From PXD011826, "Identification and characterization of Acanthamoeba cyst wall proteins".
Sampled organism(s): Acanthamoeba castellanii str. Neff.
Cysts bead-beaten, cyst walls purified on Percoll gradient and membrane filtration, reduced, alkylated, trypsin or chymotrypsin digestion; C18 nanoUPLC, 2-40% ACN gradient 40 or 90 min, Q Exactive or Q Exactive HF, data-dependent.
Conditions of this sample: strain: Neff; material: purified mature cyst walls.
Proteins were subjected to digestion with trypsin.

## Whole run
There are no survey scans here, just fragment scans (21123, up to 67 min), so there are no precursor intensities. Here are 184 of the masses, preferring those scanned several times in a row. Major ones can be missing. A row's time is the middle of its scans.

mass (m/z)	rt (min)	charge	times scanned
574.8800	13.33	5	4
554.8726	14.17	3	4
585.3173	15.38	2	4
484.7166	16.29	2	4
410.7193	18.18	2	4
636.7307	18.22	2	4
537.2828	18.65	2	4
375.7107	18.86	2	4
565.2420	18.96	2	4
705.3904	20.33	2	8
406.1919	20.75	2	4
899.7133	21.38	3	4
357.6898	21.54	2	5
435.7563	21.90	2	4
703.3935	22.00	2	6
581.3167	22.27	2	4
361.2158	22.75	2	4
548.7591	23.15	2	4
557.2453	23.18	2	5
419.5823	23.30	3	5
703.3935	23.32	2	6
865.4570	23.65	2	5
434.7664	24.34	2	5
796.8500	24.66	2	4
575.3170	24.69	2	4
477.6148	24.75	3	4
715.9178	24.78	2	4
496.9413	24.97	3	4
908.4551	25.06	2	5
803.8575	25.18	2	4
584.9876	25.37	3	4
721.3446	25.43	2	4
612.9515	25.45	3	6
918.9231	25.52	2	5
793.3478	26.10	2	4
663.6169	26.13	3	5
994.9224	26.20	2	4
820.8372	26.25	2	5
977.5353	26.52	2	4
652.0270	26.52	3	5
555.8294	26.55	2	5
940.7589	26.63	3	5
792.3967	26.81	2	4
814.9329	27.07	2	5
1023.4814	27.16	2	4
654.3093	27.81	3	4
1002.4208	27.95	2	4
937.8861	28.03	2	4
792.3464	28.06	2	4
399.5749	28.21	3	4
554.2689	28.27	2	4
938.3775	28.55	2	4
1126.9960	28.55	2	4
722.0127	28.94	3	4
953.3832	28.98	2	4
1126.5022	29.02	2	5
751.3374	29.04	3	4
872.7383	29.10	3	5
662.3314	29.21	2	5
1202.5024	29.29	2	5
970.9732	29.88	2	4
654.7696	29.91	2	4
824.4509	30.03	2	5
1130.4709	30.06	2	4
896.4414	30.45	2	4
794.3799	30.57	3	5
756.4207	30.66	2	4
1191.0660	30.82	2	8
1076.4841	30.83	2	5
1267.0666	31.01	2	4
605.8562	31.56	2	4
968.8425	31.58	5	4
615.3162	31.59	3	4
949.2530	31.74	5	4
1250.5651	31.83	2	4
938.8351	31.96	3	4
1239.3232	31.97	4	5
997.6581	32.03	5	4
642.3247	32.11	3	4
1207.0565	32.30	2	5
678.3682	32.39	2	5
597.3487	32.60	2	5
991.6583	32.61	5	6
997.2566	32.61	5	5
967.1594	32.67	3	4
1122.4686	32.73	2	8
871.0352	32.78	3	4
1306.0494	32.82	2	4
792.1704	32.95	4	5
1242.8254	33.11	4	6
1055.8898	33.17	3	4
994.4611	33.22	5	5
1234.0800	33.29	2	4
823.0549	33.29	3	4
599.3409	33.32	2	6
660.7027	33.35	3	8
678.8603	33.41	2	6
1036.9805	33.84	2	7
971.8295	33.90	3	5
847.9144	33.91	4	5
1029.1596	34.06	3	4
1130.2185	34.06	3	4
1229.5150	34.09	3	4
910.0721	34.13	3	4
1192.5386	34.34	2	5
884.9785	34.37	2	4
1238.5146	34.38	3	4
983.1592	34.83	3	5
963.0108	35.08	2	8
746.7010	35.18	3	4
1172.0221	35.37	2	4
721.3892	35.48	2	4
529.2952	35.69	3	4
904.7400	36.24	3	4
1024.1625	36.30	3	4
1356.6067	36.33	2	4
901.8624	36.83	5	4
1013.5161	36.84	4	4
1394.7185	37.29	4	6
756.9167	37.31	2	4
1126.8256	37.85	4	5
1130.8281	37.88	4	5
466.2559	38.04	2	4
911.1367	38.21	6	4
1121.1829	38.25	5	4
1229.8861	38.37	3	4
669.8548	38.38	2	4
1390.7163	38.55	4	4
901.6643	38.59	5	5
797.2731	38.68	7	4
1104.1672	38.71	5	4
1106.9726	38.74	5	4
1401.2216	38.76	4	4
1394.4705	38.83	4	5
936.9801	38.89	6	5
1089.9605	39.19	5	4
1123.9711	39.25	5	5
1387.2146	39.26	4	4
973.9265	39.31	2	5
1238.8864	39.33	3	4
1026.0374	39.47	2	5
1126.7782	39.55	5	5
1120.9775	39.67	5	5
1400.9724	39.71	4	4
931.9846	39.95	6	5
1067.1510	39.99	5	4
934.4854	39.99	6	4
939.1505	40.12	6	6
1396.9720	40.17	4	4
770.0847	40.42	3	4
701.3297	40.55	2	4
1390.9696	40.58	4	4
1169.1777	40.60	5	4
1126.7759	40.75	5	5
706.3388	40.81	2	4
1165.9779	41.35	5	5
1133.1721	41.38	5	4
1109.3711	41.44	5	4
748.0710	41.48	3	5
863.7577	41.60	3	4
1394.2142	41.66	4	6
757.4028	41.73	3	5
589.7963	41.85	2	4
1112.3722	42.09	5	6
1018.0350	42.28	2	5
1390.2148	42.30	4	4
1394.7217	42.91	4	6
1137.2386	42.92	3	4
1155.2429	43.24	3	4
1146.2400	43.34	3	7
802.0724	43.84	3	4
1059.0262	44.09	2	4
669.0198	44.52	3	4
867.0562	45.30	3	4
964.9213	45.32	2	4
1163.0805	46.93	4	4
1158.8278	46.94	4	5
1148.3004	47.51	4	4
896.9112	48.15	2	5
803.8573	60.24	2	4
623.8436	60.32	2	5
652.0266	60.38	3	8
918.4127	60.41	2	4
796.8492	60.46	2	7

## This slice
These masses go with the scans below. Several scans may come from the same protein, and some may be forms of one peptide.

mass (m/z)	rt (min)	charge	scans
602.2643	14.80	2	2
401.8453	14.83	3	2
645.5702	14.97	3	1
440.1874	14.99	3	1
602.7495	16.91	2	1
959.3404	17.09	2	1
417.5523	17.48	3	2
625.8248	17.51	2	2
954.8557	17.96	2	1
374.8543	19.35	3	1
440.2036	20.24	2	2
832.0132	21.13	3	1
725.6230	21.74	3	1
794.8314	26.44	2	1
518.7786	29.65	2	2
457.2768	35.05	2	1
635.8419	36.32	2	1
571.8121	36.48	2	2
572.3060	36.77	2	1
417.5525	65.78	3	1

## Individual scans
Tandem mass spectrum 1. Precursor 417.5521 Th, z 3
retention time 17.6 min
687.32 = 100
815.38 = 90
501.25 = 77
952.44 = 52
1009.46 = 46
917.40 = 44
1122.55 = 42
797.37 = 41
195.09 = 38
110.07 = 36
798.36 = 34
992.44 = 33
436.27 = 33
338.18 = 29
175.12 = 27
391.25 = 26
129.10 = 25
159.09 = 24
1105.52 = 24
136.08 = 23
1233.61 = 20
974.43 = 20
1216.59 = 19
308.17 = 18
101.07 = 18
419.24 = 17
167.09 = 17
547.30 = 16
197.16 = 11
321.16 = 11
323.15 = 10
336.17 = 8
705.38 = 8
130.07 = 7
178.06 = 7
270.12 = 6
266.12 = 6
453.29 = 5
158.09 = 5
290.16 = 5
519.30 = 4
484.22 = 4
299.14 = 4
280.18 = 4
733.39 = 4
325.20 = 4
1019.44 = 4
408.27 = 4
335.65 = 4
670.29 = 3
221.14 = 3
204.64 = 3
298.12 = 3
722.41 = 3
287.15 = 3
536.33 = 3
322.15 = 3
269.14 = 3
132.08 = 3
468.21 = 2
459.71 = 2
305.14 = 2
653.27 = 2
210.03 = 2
Candidate: KIGHQWYYR
Probability correct: 99%
Source protein: Uncharacterized protein (ACA1_374130, L8GJH8)
Assignments: 101.07 [imm. Q], 110.07 [imm. H], 136.08 [imm. Y], 158.09 [y(1)-NH3], 159.09 [imm. W], 167.09 [int. GH-CO], 175.12 [y(1)], 195.09 [int. GH], 266.12 [int. HQ], 308.17 [int. IGH], 321.16 [y(2)-NH3], 323.15 [int. GHQ], 335.65 [y(4)-NH3 2+], 338.18 [y(2)], 419.24 [b(4)-NH3], 468.21 [y(6)-NH3 2+], 484.22 [y(3)-NH3], 501.25 [y(3)], 547.30 [b(5)-NH3], 670.29 [y(4)-NH3], 687.32 [y(4)], 798.36 [y(5)-NH3], 815.38 [y(5)], 952.44 [y(6)], 992.44 [y(7)-NH3], 1009.46 [y(7)], 1105.52 [y(8)-NH3], 1122.55 [y(8)]

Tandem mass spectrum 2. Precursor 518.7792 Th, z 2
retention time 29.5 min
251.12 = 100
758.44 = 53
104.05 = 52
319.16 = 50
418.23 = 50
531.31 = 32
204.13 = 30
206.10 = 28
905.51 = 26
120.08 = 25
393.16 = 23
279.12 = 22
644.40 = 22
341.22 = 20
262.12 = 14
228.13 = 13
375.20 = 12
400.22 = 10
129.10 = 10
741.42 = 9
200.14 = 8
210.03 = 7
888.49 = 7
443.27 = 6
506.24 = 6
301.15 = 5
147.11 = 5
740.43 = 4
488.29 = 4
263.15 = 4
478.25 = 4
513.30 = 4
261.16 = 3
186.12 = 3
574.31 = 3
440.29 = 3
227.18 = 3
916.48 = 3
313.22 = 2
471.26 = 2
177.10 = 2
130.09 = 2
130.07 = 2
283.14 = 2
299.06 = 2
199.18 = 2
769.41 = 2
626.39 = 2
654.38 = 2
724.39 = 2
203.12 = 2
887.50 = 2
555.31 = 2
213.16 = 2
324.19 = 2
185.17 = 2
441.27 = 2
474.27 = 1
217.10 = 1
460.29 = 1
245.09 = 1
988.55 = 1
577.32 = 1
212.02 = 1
Candidate: no peptide assigned

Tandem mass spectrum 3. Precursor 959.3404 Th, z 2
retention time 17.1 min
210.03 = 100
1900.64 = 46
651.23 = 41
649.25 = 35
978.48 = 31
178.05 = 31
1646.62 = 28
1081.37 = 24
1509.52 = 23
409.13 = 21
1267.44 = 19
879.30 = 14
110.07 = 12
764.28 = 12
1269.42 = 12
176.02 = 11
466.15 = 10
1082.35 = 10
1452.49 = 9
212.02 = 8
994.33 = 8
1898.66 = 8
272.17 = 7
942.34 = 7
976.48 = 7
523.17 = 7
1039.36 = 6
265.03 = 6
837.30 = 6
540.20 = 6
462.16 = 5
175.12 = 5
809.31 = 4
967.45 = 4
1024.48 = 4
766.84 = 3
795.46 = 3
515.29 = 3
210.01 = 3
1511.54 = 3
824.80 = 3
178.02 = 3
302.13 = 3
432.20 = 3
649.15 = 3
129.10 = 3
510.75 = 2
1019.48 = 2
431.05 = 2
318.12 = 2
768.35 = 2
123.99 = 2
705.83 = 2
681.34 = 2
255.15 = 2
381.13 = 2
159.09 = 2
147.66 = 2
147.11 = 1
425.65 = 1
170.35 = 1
Candidate: (-17.03)-QC(+57.02)HGGQWSDDDGC(+57.02)C(+57.02)PR
Probability correct: 99%
Source protein: a variant or close relative of Uncharacterized protein (ACA1_374130, L8GJH8)
Assignments: 110.07 [imm. H], 159.09 [imm. W], 175.12 [y(1)], 255.15 [y(2)-NH3], 272.17 [y(2)], 381.13 [a(3)], 409.13 [b(3)], 432.20 [y(3)], 466.15 [b(4)], 523.17 [b(5)], 649.25 [y(5)], 651.23 [b(6)], 764.28 [y(6)], 809.31 [a(7)], 837.30 [b(7)], 879.30 [y(7)], 994.33 [y(8)], 1039.36 [b(9)], 1081.37 [y(9)], 1267.44 [y(10)], 1269.42 [b(11)], 1509.52 [y(13)], 1646.62 [y(14)]

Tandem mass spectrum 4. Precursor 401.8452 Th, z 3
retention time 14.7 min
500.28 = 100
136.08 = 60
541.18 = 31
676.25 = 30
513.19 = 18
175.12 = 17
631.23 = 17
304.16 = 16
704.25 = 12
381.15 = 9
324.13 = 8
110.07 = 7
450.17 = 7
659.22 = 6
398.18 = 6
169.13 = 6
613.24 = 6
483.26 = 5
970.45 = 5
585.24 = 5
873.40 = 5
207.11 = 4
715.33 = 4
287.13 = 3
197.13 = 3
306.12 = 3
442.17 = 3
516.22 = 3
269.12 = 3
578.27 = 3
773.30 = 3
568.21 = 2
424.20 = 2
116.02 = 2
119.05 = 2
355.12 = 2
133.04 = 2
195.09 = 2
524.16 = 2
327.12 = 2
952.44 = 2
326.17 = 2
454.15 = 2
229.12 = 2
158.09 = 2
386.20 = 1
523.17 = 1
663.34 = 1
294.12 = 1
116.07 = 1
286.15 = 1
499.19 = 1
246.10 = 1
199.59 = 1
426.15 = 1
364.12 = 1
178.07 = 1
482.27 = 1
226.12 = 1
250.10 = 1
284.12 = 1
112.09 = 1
Candidate: DAHGC(+57.02)YPVER
Probability correct: 99%
Source protein: Uncharacterized protein (ACA1_374130, L8GJH8)
Assignments: 110.07 [imm. H], 112.09 [imm. R-NH3], 133.04 [imm. C(cam)], 136.08 [imm. Y], 158.09 [y(1)-NH3], 169.13 [int. PV-CO], 175.12 [y(1)], 195.09 [int. HG], 197.13 [int. PV], 229.12 [int. VE], 286.15 [y(2)-H2O], 287.13 [y(2)-NH3], 304.16 [y(2)], 306.12 [b(3)-H2O], 324.13 [b(3)], 326.17 [int. PVE], 355.12 [int. HGC(+57.02)], 381.15 [b(4)], 386.20 [y(3)-NH3], 426.15 [int. AHGC(+57.02)], 482.27 [y(4)-H2O], 483.26 [y(4)-NH3], 500.28 [y(4)], 513.19 [a(5)], 523.17 [b(5)-H2O], 541.18 [b(5)], 663.34 [y(5)], 676.25 [a(6)], 704.25 [b(6)]

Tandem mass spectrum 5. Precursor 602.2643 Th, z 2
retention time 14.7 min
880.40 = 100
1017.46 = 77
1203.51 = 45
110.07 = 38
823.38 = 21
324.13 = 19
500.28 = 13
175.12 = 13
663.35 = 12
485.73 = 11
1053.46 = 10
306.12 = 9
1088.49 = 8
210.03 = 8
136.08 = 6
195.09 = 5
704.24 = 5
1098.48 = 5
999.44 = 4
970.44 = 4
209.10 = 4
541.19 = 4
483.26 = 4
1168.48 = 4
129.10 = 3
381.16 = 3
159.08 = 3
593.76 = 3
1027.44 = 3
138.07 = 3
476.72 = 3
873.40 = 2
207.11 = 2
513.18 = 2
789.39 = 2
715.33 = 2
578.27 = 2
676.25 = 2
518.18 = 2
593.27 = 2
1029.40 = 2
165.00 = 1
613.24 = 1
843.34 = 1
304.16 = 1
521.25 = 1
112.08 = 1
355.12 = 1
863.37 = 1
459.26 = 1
Same neutral mass as scan 4, at another charge and at about the same time. The peaks in common include scan 4's b(3), b(4), b(5), b(6), y(1), y(2), y(4) and y(5).
Candidate: DAHGC(+57.02)YPVER
Probability correct: 99%
Source protein: Uncharacterized protein (ACA1_374130, L8GJH8)
Assignments: 110.07 [imm. H], 136.08 [imm. Y], 159.08 [a(2)], 175.12 [y(1)], 195.09 [int. HG], 209.10 [int. AH], 304.16 [y(2)], 306.12 [b(3)-H2O], 324.13 [b(3)], 355.12 [int. HGC(+57.02)], 381.16 [b(4)], 483.26 [y(4)-NH3], 500.28 [y(4)], 513.18 [a(5)], 518.18 [int. HGC(+57.02)Y], 541.19 [b(5)], 663.35 [y(5)], 676.25 [a(6)], 704.24 [b(6)], 823.38 [y(6)], 863.37 [y(7)-NH3], 880.40 [y(7)], 999.44 [y(8)-H2O], 1017.46 [y(8)], 1029.40 [b(9)], 1088.49 [y(9)]

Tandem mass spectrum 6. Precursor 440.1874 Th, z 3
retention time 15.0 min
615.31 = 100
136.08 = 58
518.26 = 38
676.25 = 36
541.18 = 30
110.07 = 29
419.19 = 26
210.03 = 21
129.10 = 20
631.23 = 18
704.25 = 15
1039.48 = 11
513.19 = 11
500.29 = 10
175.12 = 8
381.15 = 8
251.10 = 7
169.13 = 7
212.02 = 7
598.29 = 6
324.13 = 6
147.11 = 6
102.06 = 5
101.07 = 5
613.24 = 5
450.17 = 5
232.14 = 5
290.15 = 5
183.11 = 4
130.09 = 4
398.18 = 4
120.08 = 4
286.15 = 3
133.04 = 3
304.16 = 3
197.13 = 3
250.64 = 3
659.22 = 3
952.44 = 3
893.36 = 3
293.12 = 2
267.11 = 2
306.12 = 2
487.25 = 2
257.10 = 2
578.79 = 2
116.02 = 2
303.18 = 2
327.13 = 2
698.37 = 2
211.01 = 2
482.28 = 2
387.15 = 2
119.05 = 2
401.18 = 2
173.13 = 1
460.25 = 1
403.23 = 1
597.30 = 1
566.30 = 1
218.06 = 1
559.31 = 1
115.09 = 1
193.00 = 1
Compared with scan 5, the neutral mass is about 115.03 Da heavier. Recurring here: that scan's b(3), b(4), b(5) and b(6). Moved by the same mass: scan 5's y(1) to 290.15 (y(2) here), y(2) to 419.19 (y(3) here), y(4) to 615.31 (y(5) here).
Candidate: DAHGC(+57.02)YPVERD
Probability correct: 99%
Source protein: Uncharacterized protein (ACA1_374130, L8GJH8)
Assignments: 102.06 [imm. E], 110.07 [imm. H], 133.04 [imm. C(cam)], 136.08 [imm. Y], 169.13 [int. PV-CO], 197.13 [int. PV], 218.06 [int. GC(+57.02)], 286.15 [int. ER], 290.15 [y(2)], 306.12 [b(3)-H2O], 324.13 [b(3)], 381.15 [b(4)], 401.18 [y(3)-H2O], 419.19 [y(3)], 513.19 [a(5)], 518.26 [y(4)], 541.18 [b(5)], 597.30 [y(5)-H2O], 598.29 [y(5)-NH3], 615.31 [y(5)], 676.25 [a(6)], 704.25 [b(6)]

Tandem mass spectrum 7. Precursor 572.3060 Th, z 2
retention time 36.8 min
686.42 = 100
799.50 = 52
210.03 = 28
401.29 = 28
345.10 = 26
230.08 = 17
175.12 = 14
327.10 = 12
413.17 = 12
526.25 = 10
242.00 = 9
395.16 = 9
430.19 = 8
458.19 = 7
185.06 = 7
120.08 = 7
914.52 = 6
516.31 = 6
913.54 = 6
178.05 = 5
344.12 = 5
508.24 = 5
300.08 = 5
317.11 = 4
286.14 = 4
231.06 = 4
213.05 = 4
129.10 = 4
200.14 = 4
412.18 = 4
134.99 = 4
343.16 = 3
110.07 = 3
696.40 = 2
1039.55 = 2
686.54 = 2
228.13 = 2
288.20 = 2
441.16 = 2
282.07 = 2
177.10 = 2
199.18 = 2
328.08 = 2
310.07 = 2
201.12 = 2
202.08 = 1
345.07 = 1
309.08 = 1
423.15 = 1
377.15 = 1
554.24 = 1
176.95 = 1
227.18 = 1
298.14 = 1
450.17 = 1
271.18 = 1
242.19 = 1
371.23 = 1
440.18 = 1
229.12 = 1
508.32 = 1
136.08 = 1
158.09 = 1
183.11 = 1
Candidate: DNN(+0.98)LLGDLLR
Probability correct: 70%
Other possibilities: DN(+0.98)NLLGDLLR - 25%
Source protein: CBS domain containing protein (ACA1_245950, L8GKB2)
Assignments (top candidate): 158.09 [y(1)-NH3], 175.12 [y(1)], 199.18 [int. LL-CO], 201.12 [int. N(+0.98)L-CO], 202.08 [a(2)], 213.05 [b(2)-NH3], 227.18 [int. LL], 229.12 [int. N(+0.98)L], 230.08 [b(2)], 271.18 [y(2)-NH3], 286.14 [int. LGD], 288.20 [y(2)], 317.11 [a(3)], 327.10 [b(3)-H2O], 328.08 [b(3)-NH3], 343.16 [int. NN(+0.98)L], 345.10 [b(3)], 401.29 [y(3)], 430.19 [a(4)], 440.18 [b(4)-H2O], 441.16 [b(4)-NH3], 458.19 [b(4)], 516.31 [y(4)], 554.24 [b(5)-NH3], 686.42 [y(6)], 799.50 [y(7)]

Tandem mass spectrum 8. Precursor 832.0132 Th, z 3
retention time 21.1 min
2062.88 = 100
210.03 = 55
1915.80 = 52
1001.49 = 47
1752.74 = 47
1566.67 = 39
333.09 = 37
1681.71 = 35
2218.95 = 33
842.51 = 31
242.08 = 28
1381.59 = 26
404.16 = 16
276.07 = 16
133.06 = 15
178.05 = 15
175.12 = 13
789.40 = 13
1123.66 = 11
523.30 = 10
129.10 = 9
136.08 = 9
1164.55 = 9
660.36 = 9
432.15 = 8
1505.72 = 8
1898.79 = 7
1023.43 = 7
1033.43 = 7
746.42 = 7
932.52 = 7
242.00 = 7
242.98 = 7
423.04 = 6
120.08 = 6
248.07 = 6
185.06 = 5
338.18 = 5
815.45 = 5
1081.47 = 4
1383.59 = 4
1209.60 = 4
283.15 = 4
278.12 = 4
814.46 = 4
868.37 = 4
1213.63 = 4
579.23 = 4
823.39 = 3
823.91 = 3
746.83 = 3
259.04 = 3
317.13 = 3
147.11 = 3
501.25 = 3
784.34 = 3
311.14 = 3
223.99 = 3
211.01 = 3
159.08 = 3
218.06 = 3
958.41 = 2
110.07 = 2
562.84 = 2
Candidate: DC(+57.02)GVFYADGQGC(+57.02)YPDEHGKYR
Probability correct: 99%
Source protein: a variant or close relative of Uncharacterized protein (ACA1_374130, L8GJH8)
Assignments: 110.07 [imm. H], 120.08 [imm. F], 136.08 [imm. Y], 175.12 [y(1)], 218.06 [int. C(+57.02)G], 248.07 [a(2)], 276.07 [b(2)], 283.15 [int. FY-CO], 311.14 [int. FY], 317.13 [int. C(+57.02)GV], 333.09 [b(3)], 338.18 [y(2)], 404.16 [a(4)], 432.15 [b(4)], 501.25 [y(8) 2+], 523.30 [y(4)], 579.23 [b(5)], 660.36 [y(5)], 746.83 [y(12)-NH3 2+], 789.40 [y(6)], 868.37 [y(15)-NH3 2+], 958.41 [y(16) 2+], 1001.49 [y(8)], 1023.43 [y(17)-NH3 2+], 1081.47 [y(18) 2+], 1164.55 [y(9)], 1381.59 [y(11)], 1566.67 [y(13)], 1681.71 [y(14)], 1752.74 [y(15)], 1898.79 [y(16)-NH3], 1915.80 [y(16)], 2062.88 [y(17)], 2218.95 [y(19)]

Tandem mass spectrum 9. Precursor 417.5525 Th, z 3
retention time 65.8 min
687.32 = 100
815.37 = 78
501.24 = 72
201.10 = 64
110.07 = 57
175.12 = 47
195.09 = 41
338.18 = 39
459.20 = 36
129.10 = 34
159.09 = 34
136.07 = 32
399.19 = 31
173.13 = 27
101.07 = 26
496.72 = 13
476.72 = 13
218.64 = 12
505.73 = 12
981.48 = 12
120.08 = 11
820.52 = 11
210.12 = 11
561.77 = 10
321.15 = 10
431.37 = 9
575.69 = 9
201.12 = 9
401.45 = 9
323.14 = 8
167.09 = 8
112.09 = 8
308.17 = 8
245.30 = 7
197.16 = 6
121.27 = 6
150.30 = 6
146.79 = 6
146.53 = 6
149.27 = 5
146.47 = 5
The same precursor as scan 1, but 48 min later. The peaks in common include that scan's y(1), y(2), y(3), y(4) and y(5).
Candidate: KIGHQWYYR
Probability correct: 99%
Source protein: Uncharacterized protein (ACA1_374130, L8GJH8)
Assignments: 101.07 [imm. Q], 110.07 [imm. H], 112.09 [imm. R-NH3], 136.07 [imm. Y], 159.09 [imm. W], 167.09 [int. GH-CO], 175.12 [y(1)], 195.09 [int. GH], 210.12 [b(4)-NH3 2+], 218.64 [b(4) 2+], 308.17 [int. IGH], 321.15 [y(2)-NH3], 323.14 [int. GHQ], 338.18 [y(2)], 476.72 [y(6) 2+], 496.72 [y(7)-NH3 2+], 501.24 [y(3)], 561.77 [y(8) 2+], 687.32 [y(4)], 815.37 [y(5)]

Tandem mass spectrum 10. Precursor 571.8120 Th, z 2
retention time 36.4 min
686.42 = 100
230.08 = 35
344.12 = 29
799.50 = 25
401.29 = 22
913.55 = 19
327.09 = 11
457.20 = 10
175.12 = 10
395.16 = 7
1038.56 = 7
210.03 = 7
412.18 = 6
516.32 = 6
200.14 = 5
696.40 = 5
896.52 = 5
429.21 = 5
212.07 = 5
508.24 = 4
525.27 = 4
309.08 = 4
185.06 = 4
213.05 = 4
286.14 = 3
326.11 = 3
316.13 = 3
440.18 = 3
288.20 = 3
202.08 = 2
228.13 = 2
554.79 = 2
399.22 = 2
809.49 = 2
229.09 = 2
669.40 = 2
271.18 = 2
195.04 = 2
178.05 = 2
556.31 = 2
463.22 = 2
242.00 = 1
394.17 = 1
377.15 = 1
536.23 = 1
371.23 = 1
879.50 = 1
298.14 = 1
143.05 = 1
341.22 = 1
Candidate: DNNLLGDLLR
Probability correct: 99%
Source protein: CBS domain containing protein (ACA1_245950, L8GKB2)
Assignments: 175.12 [y(1)], 200.14 [int. NL-CO], 202.08 [a(2)], 212.07 [b(2)-H2O], 213.05 [b(2)-NH3], 228.13 [int. NL], 229.09 [int. NN], 230.08 [b(2)], 271.18 [y(2)-NH3], 286.14 [int. LGD], 288.20 [y(2)], 316.13 [a(3)], 326.11 [b(3)-H2O], 327.09 [b(3)-NH3], 341.22 [int. NLL], 344.12 [b(3)], 399.22 [int. LLGD], 401.29 [y(3)], 429.21 [a(4)], 440.18 [b(4)-NH3], 457.20 [b(4)], 516.32 [y(4)], 556.31 [y(5)-NH3], 669.40 [y(6)-NH3], 686.42 [y(6)], 799.50 [y(7)], 896.52 [y(8)-NH3], 913.55 [y(8)]

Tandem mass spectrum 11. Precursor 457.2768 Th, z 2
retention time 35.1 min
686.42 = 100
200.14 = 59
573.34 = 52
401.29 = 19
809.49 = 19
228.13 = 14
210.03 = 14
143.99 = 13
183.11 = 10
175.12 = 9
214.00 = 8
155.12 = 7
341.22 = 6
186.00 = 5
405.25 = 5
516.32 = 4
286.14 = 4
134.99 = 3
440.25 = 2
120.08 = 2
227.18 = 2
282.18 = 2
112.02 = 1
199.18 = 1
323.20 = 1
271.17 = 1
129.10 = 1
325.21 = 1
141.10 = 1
Compared with scan 10, the neutral mass is about 229.07 Da lighter. Recurring here: that scan's y(1), y(3), y(4) and y(6). Shifted by that mass: that scan's b(4) to 228.13 (b(2) here).
Candidate: NLLGDLLR
Probability correct: 99%
Source protein: CBS domain containing protein (ACA1_245950, L8GKB2)
Assignments: 175.12 [y(1)], 199.18 [int. LL-CO], 200.14 [a(2)], 227.18 [int. LL], 228.13 [b(2)], 271.17 [y(2)-NH3], 286.14 [int. LGD], 323.20 [b(3)-H2O], 341.22 [b(3)], 401.29 [y(3)], 516.32 [y(4)], 573.34 [y(5)], 686.42 [y(6)]

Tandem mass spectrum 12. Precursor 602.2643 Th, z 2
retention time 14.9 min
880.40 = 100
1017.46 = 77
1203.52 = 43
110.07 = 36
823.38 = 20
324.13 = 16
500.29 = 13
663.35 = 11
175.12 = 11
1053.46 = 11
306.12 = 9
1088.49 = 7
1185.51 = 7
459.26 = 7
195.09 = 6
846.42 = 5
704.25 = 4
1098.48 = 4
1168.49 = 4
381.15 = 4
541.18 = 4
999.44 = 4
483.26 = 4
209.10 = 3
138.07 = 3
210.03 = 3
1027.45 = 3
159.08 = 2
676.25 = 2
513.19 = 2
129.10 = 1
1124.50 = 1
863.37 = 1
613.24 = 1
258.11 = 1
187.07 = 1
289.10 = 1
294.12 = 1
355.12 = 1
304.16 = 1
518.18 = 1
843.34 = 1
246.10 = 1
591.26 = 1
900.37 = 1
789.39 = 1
The same precursor as scan 5 and at about the same time. Recurring here: that scan's y(1), y(2), y(4), y(5), y(6), y(7), y(8) and y(9).
Candidate: DAHGC(+57.02)YPVER
Probability correct: 99%
Source protein: Uncharacterized protein (ACA1_374130, L8GJH8)
Assignments: 110.07 [imm. H], 159.08 [a(2)], 175.12 [y(1)], 187.07 [b(2)], 195.09 [int. HG], 209.10 [int. AH], 304.16 [y(2)], 306.12 [b(3)-H2O], 324.13 [b(3)], 355.12 [int. HGC(+57.02)], 381.15 [b(4)], 483.26 [y(4)-NH3], 500.29 [y(4)], 513.19 [a(5)], 518.18 [int. HGC(+57.02)Y], 541.18 [b(5)], 663.35 [y(5)], 676.25 [a(6)], 704.25 [b(6)], 823.38 [y(6)], 863.37 [y(7)-NH3], 880.40 [y(7)], 900.37 [b(8)], 999.44 [y(8)-H2O], 1017.46 [y(8)], 1088.49 [y(9)], 1203.52 [precursor]

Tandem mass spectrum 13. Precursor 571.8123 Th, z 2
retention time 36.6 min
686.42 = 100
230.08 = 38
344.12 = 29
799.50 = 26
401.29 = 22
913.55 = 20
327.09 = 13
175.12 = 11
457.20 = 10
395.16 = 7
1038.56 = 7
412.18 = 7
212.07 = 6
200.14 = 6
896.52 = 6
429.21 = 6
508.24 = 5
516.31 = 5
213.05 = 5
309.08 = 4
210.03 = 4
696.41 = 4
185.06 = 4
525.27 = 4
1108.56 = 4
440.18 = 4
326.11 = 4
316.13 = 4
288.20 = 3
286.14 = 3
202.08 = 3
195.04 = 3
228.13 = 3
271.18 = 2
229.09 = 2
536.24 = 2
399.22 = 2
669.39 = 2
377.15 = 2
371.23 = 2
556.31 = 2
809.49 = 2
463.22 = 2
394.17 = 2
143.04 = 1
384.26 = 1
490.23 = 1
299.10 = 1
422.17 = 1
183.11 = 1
The same precursor as scan 10 and at about the same time. The peaks in common include that scan's b(4), y(1), y(2), y(3), y(4), y(6), y(7) and y(8).
Candidate: DNNLLGDLLR
Probability correct: 99%
Source protein: CBS domain containing protein (ACA1_245950, L8GKB2)
Assignments: 175.12 [y(1)], 200.14 [int. NL-CO], 202.08 [a(2)], 212.07 [b(2)-H2O], 213.05 [b(2)-NH3], 228.13 [int. NL], 229.09 [int. NN], 230.08 [b(2)], 271.18 [y(2)-NH3], 286.14 [int. LGD], 288.20 [y(2)], 316.13 [a(3)], 326.11 [b(3)-H2O], 327.09 [b(3)-NH3], 344.12 [b(3)], 384.26 [y(3)-NH3], 399.22 [int. LLGD], 401.29 [y(3)], 429.21 [a(4)], 440.18 [b(4)-NH3], 457.20 [b(4)], 516.31 [y(4)], 556.31 [y(5)-NH3], 669.39 [y(6)-NH3], 686.42 [y(6)], 799.50 [y(7)], 896.52 [y(8)-NH3], 913.55 [y(8)]

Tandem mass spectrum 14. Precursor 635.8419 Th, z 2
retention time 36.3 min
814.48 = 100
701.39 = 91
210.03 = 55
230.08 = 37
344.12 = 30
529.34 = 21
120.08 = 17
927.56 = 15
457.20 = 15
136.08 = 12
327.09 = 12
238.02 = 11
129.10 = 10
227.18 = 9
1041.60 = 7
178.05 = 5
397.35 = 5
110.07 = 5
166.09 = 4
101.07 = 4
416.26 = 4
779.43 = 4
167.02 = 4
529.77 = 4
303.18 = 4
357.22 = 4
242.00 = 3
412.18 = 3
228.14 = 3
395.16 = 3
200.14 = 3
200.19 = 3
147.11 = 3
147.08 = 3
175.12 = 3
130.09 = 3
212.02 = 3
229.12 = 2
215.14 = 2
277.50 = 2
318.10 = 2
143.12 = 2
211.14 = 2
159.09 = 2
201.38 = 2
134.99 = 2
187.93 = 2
Compared with scan 13, this peptide measures about 128.06 Da heavier. Recurring here: scan 13's b(2), b(3) and b(4). Shifted by that mass: scan 13's y(1) to 303.18 (y(2) here), y(2) to 416.26 (y(3) here), y(3) to 529.34 (y(4) here), y(6) to 814.48 (y(7) here), y(7) to 927.56 (y(8) here).
Candidate: DNNLLGDLLRQ
Probability correct: 99%
Source protein: CBS domain containing protein (ACA1_245950, L8GKB2)
Assignments: 101.07 [imm. Q], 147.08 [y(1)], 200.14 [int. NL-CO], 227.18 [int. LL], 228.14 [int. NL], 229.12 [int. DL], 230.08 [b(2)], 303.18 [y(2)], 327.09 [b(3)-NH3], 344.12 [b(3)], 416.26 [y(3)], 457.20 [b(4)], 529.34 [y(4)], 701.39 [y(6)], 814.48 [y(7)], 927.56 [y(8)], 1041.60 [y(9)]

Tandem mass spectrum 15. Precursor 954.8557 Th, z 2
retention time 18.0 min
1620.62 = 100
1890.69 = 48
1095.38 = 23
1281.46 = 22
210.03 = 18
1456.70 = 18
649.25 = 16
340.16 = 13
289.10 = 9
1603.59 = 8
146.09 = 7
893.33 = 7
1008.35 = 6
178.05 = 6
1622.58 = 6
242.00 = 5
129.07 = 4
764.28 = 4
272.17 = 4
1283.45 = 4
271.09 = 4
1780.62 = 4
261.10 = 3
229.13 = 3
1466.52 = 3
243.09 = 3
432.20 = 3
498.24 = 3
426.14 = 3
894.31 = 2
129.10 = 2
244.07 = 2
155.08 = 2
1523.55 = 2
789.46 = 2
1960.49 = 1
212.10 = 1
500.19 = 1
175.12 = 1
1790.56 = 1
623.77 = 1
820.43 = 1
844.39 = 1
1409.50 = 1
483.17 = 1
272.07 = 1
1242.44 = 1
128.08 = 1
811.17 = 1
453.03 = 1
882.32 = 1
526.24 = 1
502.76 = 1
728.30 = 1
Candidate: no peptide assigned

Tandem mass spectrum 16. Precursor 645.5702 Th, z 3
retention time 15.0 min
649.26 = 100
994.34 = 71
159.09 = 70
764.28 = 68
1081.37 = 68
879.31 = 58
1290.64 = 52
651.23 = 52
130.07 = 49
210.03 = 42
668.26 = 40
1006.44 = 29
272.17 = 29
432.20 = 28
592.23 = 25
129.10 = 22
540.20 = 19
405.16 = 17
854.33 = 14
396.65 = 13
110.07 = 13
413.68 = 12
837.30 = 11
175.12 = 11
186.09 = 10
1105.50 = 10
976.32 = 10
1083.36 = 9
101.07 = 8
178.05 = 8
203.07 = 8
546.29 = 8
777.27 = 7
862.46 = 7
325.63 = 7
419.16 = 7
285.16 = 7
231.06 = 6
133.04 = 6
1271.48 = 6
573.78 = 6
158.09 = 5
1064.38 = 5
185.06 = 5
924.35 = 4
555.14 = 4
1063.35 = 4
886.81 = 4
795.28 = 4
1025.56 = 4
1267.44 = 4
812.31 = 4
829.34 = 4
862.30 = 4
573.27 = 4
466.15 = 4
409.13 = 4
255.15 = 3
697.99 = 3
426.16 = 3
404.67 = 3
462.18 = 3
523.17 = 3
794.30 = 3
Relative to scan 3, this peptide measures about 17.02 Da heavier. Recurring here: scan 3's y(2), y(3), y(5), y(6), y(7), y(8), y(9) and y(10). Shifted by that mass: that scan's b(3) to 426.16, b(5) to 540.20, b(6) to 668.26, b(7) to 854.33.
Candidate: QC(+57.02)HGGQWSDDDGC(+57.02)C(+57.02)PR
Probability correct: 99%
Source protein: a variant or close relative of Uncharacterized protein (ACA1_374130, L8GJH8)
Assignments: 101.07 [a(1)], 110.07 [imm. H], 133.04 [imm. C(cam)], 158.09 [y(1)-NH3], 159.09 [imm. W], 175.12 [y(1)], 185.06 [int. SD-H2O], 186.09 [int. GQ], 203.07 [int. SD], 231.06 [int. DD], 255.15 [y(2)-NH3], 272.17 [y(2)], 325.63 [b(6)-H2O 2+], 409.13 [b(3)-NH3], 419.16 [b(7)-NH3 2+], 426.16 [b(3)], 432.20 [y(3)], 462.18 [b(8)-H2O 2+], 466.15 [b(4)-NH3], 523.17 [b(5)-NH3], 540.20 [b(5)], 592.23 [y(4)], 649.26 [y(5)], 651.23 [b(6)-NH3], 668.26 [b(6)], 764.28 [y(6)], 837.30 [b(7)-NH3], 854.33 [b(7)], 879.31 [y(7)], 976.32 [y(8)-H2O], 994.34 [y(8)], 1081.37 [y(9)], 1267.44 [y(10)]

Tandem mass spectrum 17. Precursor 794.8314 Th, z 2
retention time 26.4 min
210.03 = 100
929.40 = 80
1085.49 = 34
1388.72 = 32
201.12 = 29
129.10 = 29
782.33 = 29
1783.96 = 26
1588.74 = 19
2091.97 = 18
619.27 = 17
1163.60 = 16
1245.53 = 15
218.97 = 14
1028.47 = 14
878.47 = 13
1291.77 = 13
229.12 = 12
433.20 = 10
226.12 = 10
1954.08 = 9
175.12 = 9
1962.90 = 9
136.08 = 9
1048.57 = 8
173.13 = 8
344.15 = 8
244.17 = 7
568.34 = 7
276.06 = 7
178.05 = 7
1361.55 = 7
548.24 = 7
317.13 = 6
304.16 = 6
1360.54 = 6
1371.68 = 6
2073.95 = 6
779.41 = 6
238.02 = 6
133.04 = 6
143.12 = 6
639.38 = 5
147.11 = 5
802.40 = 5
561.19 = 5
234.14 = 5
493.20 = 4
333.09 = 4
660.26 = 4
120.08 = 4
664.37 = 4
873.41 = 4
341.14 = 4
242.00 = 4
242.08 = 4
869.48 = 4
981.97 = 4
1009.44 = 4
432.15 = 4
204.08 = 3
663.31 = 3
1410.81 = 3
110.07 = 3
Candidate: DLDC(+57.02)GVFYADEER
Probability correct: 99%
Source protein: a variant or close relative of Uncharacterized protein (ACA1_374130, L8GJH8)
Assignments: 120.08 [imm. F], 133.04 [imm. C(cam)], 136.08 [imm. Y], 175.12 [y(1)], 201.12 [a(2)], 229.12 [b(2)], 304.16 [y(2)], 317.13 [int. C(+57.02)GV], 333.09 [int. DC(+57.02)G], 344.15 [b(3)], 432.15 [int. DC(+57.02)GV], 433.20 [y(3)], 548.24 [y(4)], 561.19 [b(5)], 619.27 [y(5)], 660.26 [b(6)], 782.33 [y(6)], 929.40 [y(7)], 1028.47 [y(8)], 1085.49 [y(9)], 1245.53 [y(10)], 1360.54 [y(11)], 1361.55 [y(11) M+1]

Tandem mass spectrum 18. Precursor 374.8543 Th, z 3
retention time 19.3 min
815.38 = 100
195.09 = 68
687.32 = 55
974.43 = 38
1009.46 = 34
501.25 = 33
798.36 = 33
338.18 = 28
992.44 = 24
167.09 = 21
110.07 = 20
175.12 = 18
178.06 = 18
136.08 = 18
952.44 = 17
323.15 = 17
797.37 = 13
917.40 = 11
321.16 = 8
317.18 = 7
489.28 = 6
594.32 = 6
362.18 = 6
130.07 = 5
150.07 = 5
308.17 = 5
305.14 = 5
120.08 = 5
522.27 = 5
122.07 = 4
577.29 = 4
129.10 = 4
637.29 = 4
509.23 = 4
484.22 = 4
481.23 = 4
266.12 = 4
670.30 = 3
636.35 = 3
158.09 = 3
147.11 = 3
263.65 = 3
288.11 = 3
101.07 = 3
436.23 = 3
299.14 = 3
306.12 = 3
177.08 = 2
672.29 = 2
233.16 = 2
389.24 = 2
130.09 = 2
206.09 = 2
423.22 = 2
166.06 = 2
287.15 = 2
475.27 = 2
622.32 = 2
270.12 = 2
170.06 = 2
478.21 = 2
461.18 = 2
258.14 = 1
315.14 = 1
Against scan 1, the neutral mass is about 128.09 Da lighter. Shared peaks include scan 1's y(1), y(2), y(3), y(4), y(5), y(6) and y(7).
Candidate: IGHQWYYR
Probability correct: 99%
Source protein: Uncharacterized protein (ACA1_374130, L8GJH8)
Assignments: 101.07 [imm. Q], 110.07 [imm. H], 136.08 [imm. Y], 158.09 [y(1)-NH3], 167.09 [int. GH-CO], 175.12 [y(1)], 195.09 [int. GH], 266.12 [int. HQ], 287.15 [int. QW-CO], 308.17 [b(3)], 315.14 [int. QW], 321.16 [y(2)-NH3], 323.15 [int. GHQ], 338.18 [y(2)], 436.23 [b(4)], 478.21 [int. QWY], 484.22 [y(3)-NH3], 501.25 [y(3)], 509.23 [int. GHQW], 670.30 [y(4)-NH3], 687.32 [y(4)], 798.36 [y(5)-NH3], 815.38 [y(5)], 952.44 [y(6)], 992.44 [y(7)-NH3], 1009.46 [y(7)]

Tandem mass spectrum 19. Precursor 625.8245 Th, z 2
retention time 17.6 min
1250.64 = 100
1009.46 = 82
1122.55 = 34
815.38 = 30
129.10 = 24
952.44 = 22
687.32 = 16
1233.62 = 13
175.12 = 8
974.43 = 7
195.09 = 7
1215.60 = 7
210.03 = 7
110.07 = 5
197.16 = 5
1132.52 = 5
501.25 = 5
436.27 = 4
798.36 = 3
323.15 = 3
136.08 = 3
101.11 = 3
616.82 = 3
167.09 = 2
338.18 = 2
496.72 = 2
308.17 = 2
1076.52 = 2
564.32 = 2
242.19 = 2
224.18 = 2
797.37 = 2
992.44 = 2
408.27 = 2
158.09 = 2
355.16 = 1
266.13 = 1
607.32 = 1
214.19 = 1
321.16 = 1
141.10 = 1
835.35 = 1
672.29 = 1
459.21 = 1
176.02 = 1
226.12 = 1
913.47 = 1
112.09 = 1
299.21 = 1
Same neutral mass as scan 1, in a different charge state and at about the same time. Shared peaks include scan 1's y(1), y(2), y(3), y(4), y(5), y(6), y(7) and y(8).
Candidate: KIGHQWYYR
Probability correct: 99%
Source protein: Uncharacterized protein (ACA1_374130, L8GJH8)
Assignments: 101.11 [a(1)], 110.07 [imm. H], 112.09 [imm. R-NH3], 136.08 [imm. Y], 158.09 [y(1)-NH3], 167.09 [int. GH-CO], 175.12 [y(1)], 195.09 [int. GH], 214.19 [a(2)], 224.18 [b(2)-H2O], 242.19 [b(2)], 266.13 [int. HQ], 299.21 [b(3)], 308.17 [int. IGH], 321.16 [y(2)-NH3], 323.15 [int. GHQ], 338.18 [y(2)], 496.72 [y(7)-NH3 2+], 501.25 [y(3)], 564.32 [b(5)], 616.82 [precursor-H2O 2+], 687.32 [y(4)], 798.36 [y(5)-NH3], 815.38 [y(5)], 913.47 [b(7)], 952.44 [y(6)], 992.44 [y(7)-NH3], 1009.46 [y(7)], 1122.55 [y(8)], 1250.64 [precursor]

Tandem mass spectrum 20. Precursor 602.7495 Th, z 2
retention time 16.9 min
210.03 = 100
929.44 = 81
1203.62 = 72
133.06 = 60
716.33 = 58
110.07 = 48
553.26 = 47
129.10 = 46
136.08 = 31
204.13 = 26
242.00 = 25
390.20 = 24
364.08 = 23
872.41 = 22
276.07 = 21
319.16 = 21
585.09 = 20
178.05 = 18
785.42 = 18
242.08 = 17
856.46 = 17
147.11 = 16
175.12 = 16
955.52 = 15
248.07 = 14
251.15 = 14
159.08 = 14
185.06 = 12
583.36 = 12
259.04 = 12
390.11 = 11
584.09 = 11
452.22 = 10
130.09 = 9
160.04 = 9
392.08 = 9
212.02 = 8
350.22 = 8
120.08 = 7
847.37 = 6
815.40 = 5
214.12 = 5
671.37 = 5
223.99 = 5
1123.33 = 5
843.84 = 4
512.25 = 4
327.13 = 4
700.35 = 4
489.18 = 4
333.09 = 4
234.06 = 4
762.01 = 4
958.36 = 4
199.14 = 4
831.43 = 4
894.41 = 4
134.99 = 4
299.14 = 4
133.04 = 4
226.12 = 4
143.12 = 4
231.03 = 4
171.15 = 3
Candidate: DC(+57.02)GGVYYADGK
Probability correct: 99%
Source protein: a variant or close relative of Uncharacterized protein (ACA1_374130, L8GJH8)
Assignments: 129.10 [y(1)-H2O], 130.09 [y(1)-NH3], 133.04 [imm. C(cam)], 136.08 [imm. Y], 147.11 [y(1)], 204.13 [y(2)], 214.12 [int. GGV], 248.07 [a(2)], 276.07 [b(2)], 319.16 [y(3)], 333.09 [b(3)], 390.11 [b(4)], 390.20 [y(4)], 489.18 [b(5)], 553.26 [y(5)], 716.33 [y(6)], 815.40 [y(7)], 872.41 [y(8)], 929.44 [y(9)]

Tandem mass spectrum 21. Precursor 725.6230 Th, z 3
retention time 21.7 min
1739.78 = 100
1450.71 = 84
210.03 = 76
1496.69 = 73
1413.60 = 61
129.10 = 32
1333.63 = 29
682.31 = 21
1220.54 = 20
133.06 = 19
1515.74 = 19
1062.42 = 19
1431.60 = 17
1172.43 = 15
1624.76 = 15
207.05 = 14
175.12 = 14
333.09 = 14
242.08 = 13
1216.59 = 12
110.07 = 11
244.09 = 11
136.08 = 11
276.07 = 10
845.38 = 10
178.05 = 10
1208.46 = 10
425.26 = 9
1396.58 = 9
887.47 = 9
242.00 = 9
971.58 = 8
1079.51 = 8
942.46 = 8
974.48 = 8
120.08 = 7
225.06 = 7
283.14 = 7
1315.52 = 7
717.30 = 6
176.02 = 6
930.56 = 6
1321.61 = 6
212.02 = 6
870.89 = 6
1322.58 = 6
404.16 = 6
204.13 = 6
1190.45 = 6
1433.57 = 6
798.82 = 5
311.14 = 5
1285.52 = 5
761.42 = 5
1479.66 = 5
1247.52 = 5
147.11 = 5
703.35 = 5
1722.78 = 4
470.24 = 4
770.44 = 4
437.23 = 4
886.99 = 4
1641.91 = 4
Compared with scan 8, the neutral mass is about 319.17 Da lighter. Shared peaks include scan 8's b(2) and b(3). Moved by the same mass: that scan's y(4) to 204.13 (y(2) here), y(6) to 470.24 (y(4) here), y(8) to 682.31 (y(6) here), y(9) to 845.38 (y(7) here), y(11) to 1062.42 (y(9) here).
Candidate: DC(+57.02)GVFYADGQGC(+57.02)YPDEHGK
Probability correct: 90%
Source protein: a variant or close relative of Uncharacterized protein (ACA1_374130, L8GJH8)
Assignments: 110.07 [imm. H], 120.08 [imm. F], 129.10 [y(1)-H2O], 136.08 [imm. Y], 147.11 [y(1)], 204.13 [y(2)], 276.07 [b(2)], 333.09 [b(3)], 470.24 [y(4)], 682.31 [y(6)], 717.30 [y(13) 2+], 798.82 [y(14) 2+], 845.38 [y(7)], 1062.42 [y(9)], 1247.52 [y(11)], 1433.57 [y(13)]

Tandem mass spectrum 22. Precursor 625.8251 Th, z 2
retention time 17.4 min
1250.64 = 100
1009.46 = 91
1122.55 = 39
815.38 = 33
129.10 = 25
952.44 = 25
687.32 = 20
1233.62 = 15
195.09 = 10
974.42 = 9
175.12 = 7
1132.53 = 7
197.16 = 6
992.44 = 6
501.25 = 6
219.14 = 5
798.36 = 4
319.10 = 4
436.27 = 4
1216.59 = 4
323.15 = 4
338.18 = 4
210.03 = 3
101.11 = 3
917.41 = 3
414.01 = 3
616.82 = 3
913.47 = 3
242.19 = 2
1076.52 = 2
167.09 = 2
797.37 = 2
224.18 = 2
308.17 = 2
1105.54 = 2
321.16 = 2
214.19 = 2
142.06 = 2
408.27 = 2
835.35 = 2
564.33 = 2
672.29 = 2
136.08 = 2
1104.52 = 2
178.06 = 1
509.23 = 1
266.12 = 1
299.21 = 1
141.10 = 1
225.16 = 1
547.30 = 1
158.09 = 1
The same neutral mass as scan 9, at another charge, but 48 min earlier. Shared peaks include that scan's y(1), y(2), y(3), y(4) and y(5).
Candidate: KIGHQWYYR
Probability correct: 99%
Source protein: Uncharacterized protein (ACA1_374130, L8GJH8)
Assignments: 101.11 [a(1)], 136.08 [imm. Y], 158.09 [y(1)-NH3], 167.09 [int. GH-CO], 175.12 [y(1)], 195.09 [int. GH], 214.19 [a(2)], 224.18 [b(2)-H2O], 225.16 [b(2)-NH3], 242.19 [b(2)], 266.12 [int. HQ], 299.21 [b(3)], 308.17 [int. IGH], 321.16 [y(2)-NH3], 323.15 [int. GHQ], 338.18 [y(2)], 408.27 [a(4)], 436.27 [b(4)], 501.25 [y(3)], 509.23 [int. GHQW], 547.30 [b(5)-NH3], 564.33 [b(5)], 616.82 [precursor-H2O 2+], 687.32 [y(4)], 798.36 [y(5)-NH3], 815.38 [y(5)], 913.47 [b(7)], 952.44 [y(6)], 992.44 [y(7)-NH3], 1009.46 [y(7)], 1076.52 [b(8)], 1122.55 [y(8)], 1250.64 [precursor]

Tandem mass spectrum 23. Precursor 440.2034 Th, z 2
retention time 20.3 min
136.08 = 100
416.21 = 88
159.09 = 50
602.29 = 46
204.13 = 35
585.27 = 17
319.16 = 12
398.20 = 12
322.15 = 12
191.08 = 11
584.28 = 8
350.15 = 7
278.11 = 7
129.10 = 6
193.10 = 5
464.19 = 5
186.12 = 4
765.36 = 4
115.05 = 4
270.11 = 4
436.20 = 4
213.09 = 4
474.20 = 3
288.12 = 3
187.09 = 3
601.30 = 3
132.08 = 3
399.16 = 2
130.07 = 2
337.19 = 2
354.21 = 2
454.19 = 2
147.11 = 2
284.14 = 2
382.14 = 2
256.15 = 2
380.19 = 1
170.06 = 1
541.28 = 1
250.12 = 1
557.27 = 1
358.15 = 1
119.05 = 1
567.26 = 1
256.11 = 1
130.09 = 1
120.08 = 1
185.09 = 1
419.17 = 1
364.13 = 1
Candidate: GGYWPDGK
Probability correct: 99%
Source protein: a variant or close relative of Uncharacterized protein (ACA1_374130, L8GJH8)
Assignments: 115.05 [b(2)], 129.10 [y(1)-H2O], 130.09 [y(1)-NH3], 136.08 [imm. Y], 147.11 [y(1)], 159.09 [imm. W], 185.09 [int. PD-CO], 186.12 [y(2)-H2O], 204.13 [y(2)], 213.09 [int. PD], 250.12 [a(3)], 256.15 [int. WP-CO], 270.11 [int. PDG], 278.11 [b(3)], 284.14 [int. WP], 319.16 [y(3)], 322.15 [int. YW-CO], 350.15 [int. YW], 398.20 [y(4)-H2O], 416.21 [y(4)], 436.20 [a(4)], 464.19 [b(4)], 584.28 [y(5)-H2O], 585.27 [y(5)-NH3], 602.29 [y(5)], 765.36 [y(6)]

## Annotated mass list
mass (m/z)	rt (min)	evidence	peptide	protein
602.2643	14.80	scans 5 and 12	DAHGC(+57.02)YPVER	Uncharacterized protein (L8GJH8)
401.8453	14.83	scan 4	DAHGC(+57.02)YPVER	Uncharacterized protein (L8GJH8)
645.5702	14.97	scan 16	QC(+57.02)HGGQWSDDDGC(+57.02)C(+57.02)PR	a variant or close relative of Uncharacterized protein (L8GJH8)
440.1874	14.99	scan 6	DAHGC(+57.02)YPVERD	Uncharacterized protein (L8GJH8)
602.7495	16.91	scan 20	DC(+57.02)GGVYYADGK	a variant or close relative of Uncharacterized protein (L8GJH8)
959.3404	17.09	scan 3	(-17.03)-QC(+57.02)HGGQWSDDDGC(+57.02)C(+57.02)PR	a variant or close relative of Uncharacterized protein (L8GJH8)
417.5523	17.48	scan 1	KIGHQWYYR	Uncharacterized protein (L8GJH8)
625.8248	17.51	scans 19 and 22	KIGHQWYYR	Uncharacterized protein (L8GJH8)
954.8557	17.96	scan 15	unlabelled	-
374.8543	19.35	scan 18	IGHQWYYR	Uncharacterized protein (L8GJH8)
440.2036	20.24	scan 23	GGYWPDGK	a variant or close relative of Uncharacterized protein (L8GJH8)
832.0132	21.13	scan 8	DC(+57.02)GVFYADGQGC(+57.02)YPDEHGKYR	a variant or close relative of Uncharacterized protein (L8GJH8)
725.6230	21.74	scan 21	DC(+57.02)GVFYADGQGC(+57.02)YPDEHGK	a variant or close relative of Uncharacterized protein (L8GJH8)
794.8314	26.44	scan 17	DLDC(+57.02)GVFYADEER	a variant or close relative of Uncharacterized protein (L8GJH8)
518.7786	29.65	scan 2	unlabelled	-
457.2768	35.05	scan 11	NLLGDLLR	CBS domain containing protein (L8GKB2)
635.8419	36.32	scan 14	DNNLLGDLLRQ	CBS domain containing protein (L8GKB2)
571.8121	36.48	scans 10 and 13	DNNLLGDLLR	CBS domain containing protein (L8GKB2)
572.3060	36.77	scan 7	DNN(+0.98)LLGDLLR (site uncertain)	CBS domain containing protein (L8GKB2)
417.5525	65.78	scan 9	KIGHQWYYR	Uncharacterized protein (L8GJH8)

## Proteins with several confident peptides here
- Scans 1, 3, 4, 5, 6, 8, 9, 12, 16, 17, 18, 19, 20, 21, 22 and 23: 10 peptides of Uncharacterized protein (ACA1_374130, L8GJH8) or of its close relatives.
- Scans 7, 10, 11, 13 and 14: 3 peptides of CBS domain containing protein (ACA1_245950, L8GKB2). These scans cover residues 127-137 of its 146 residues.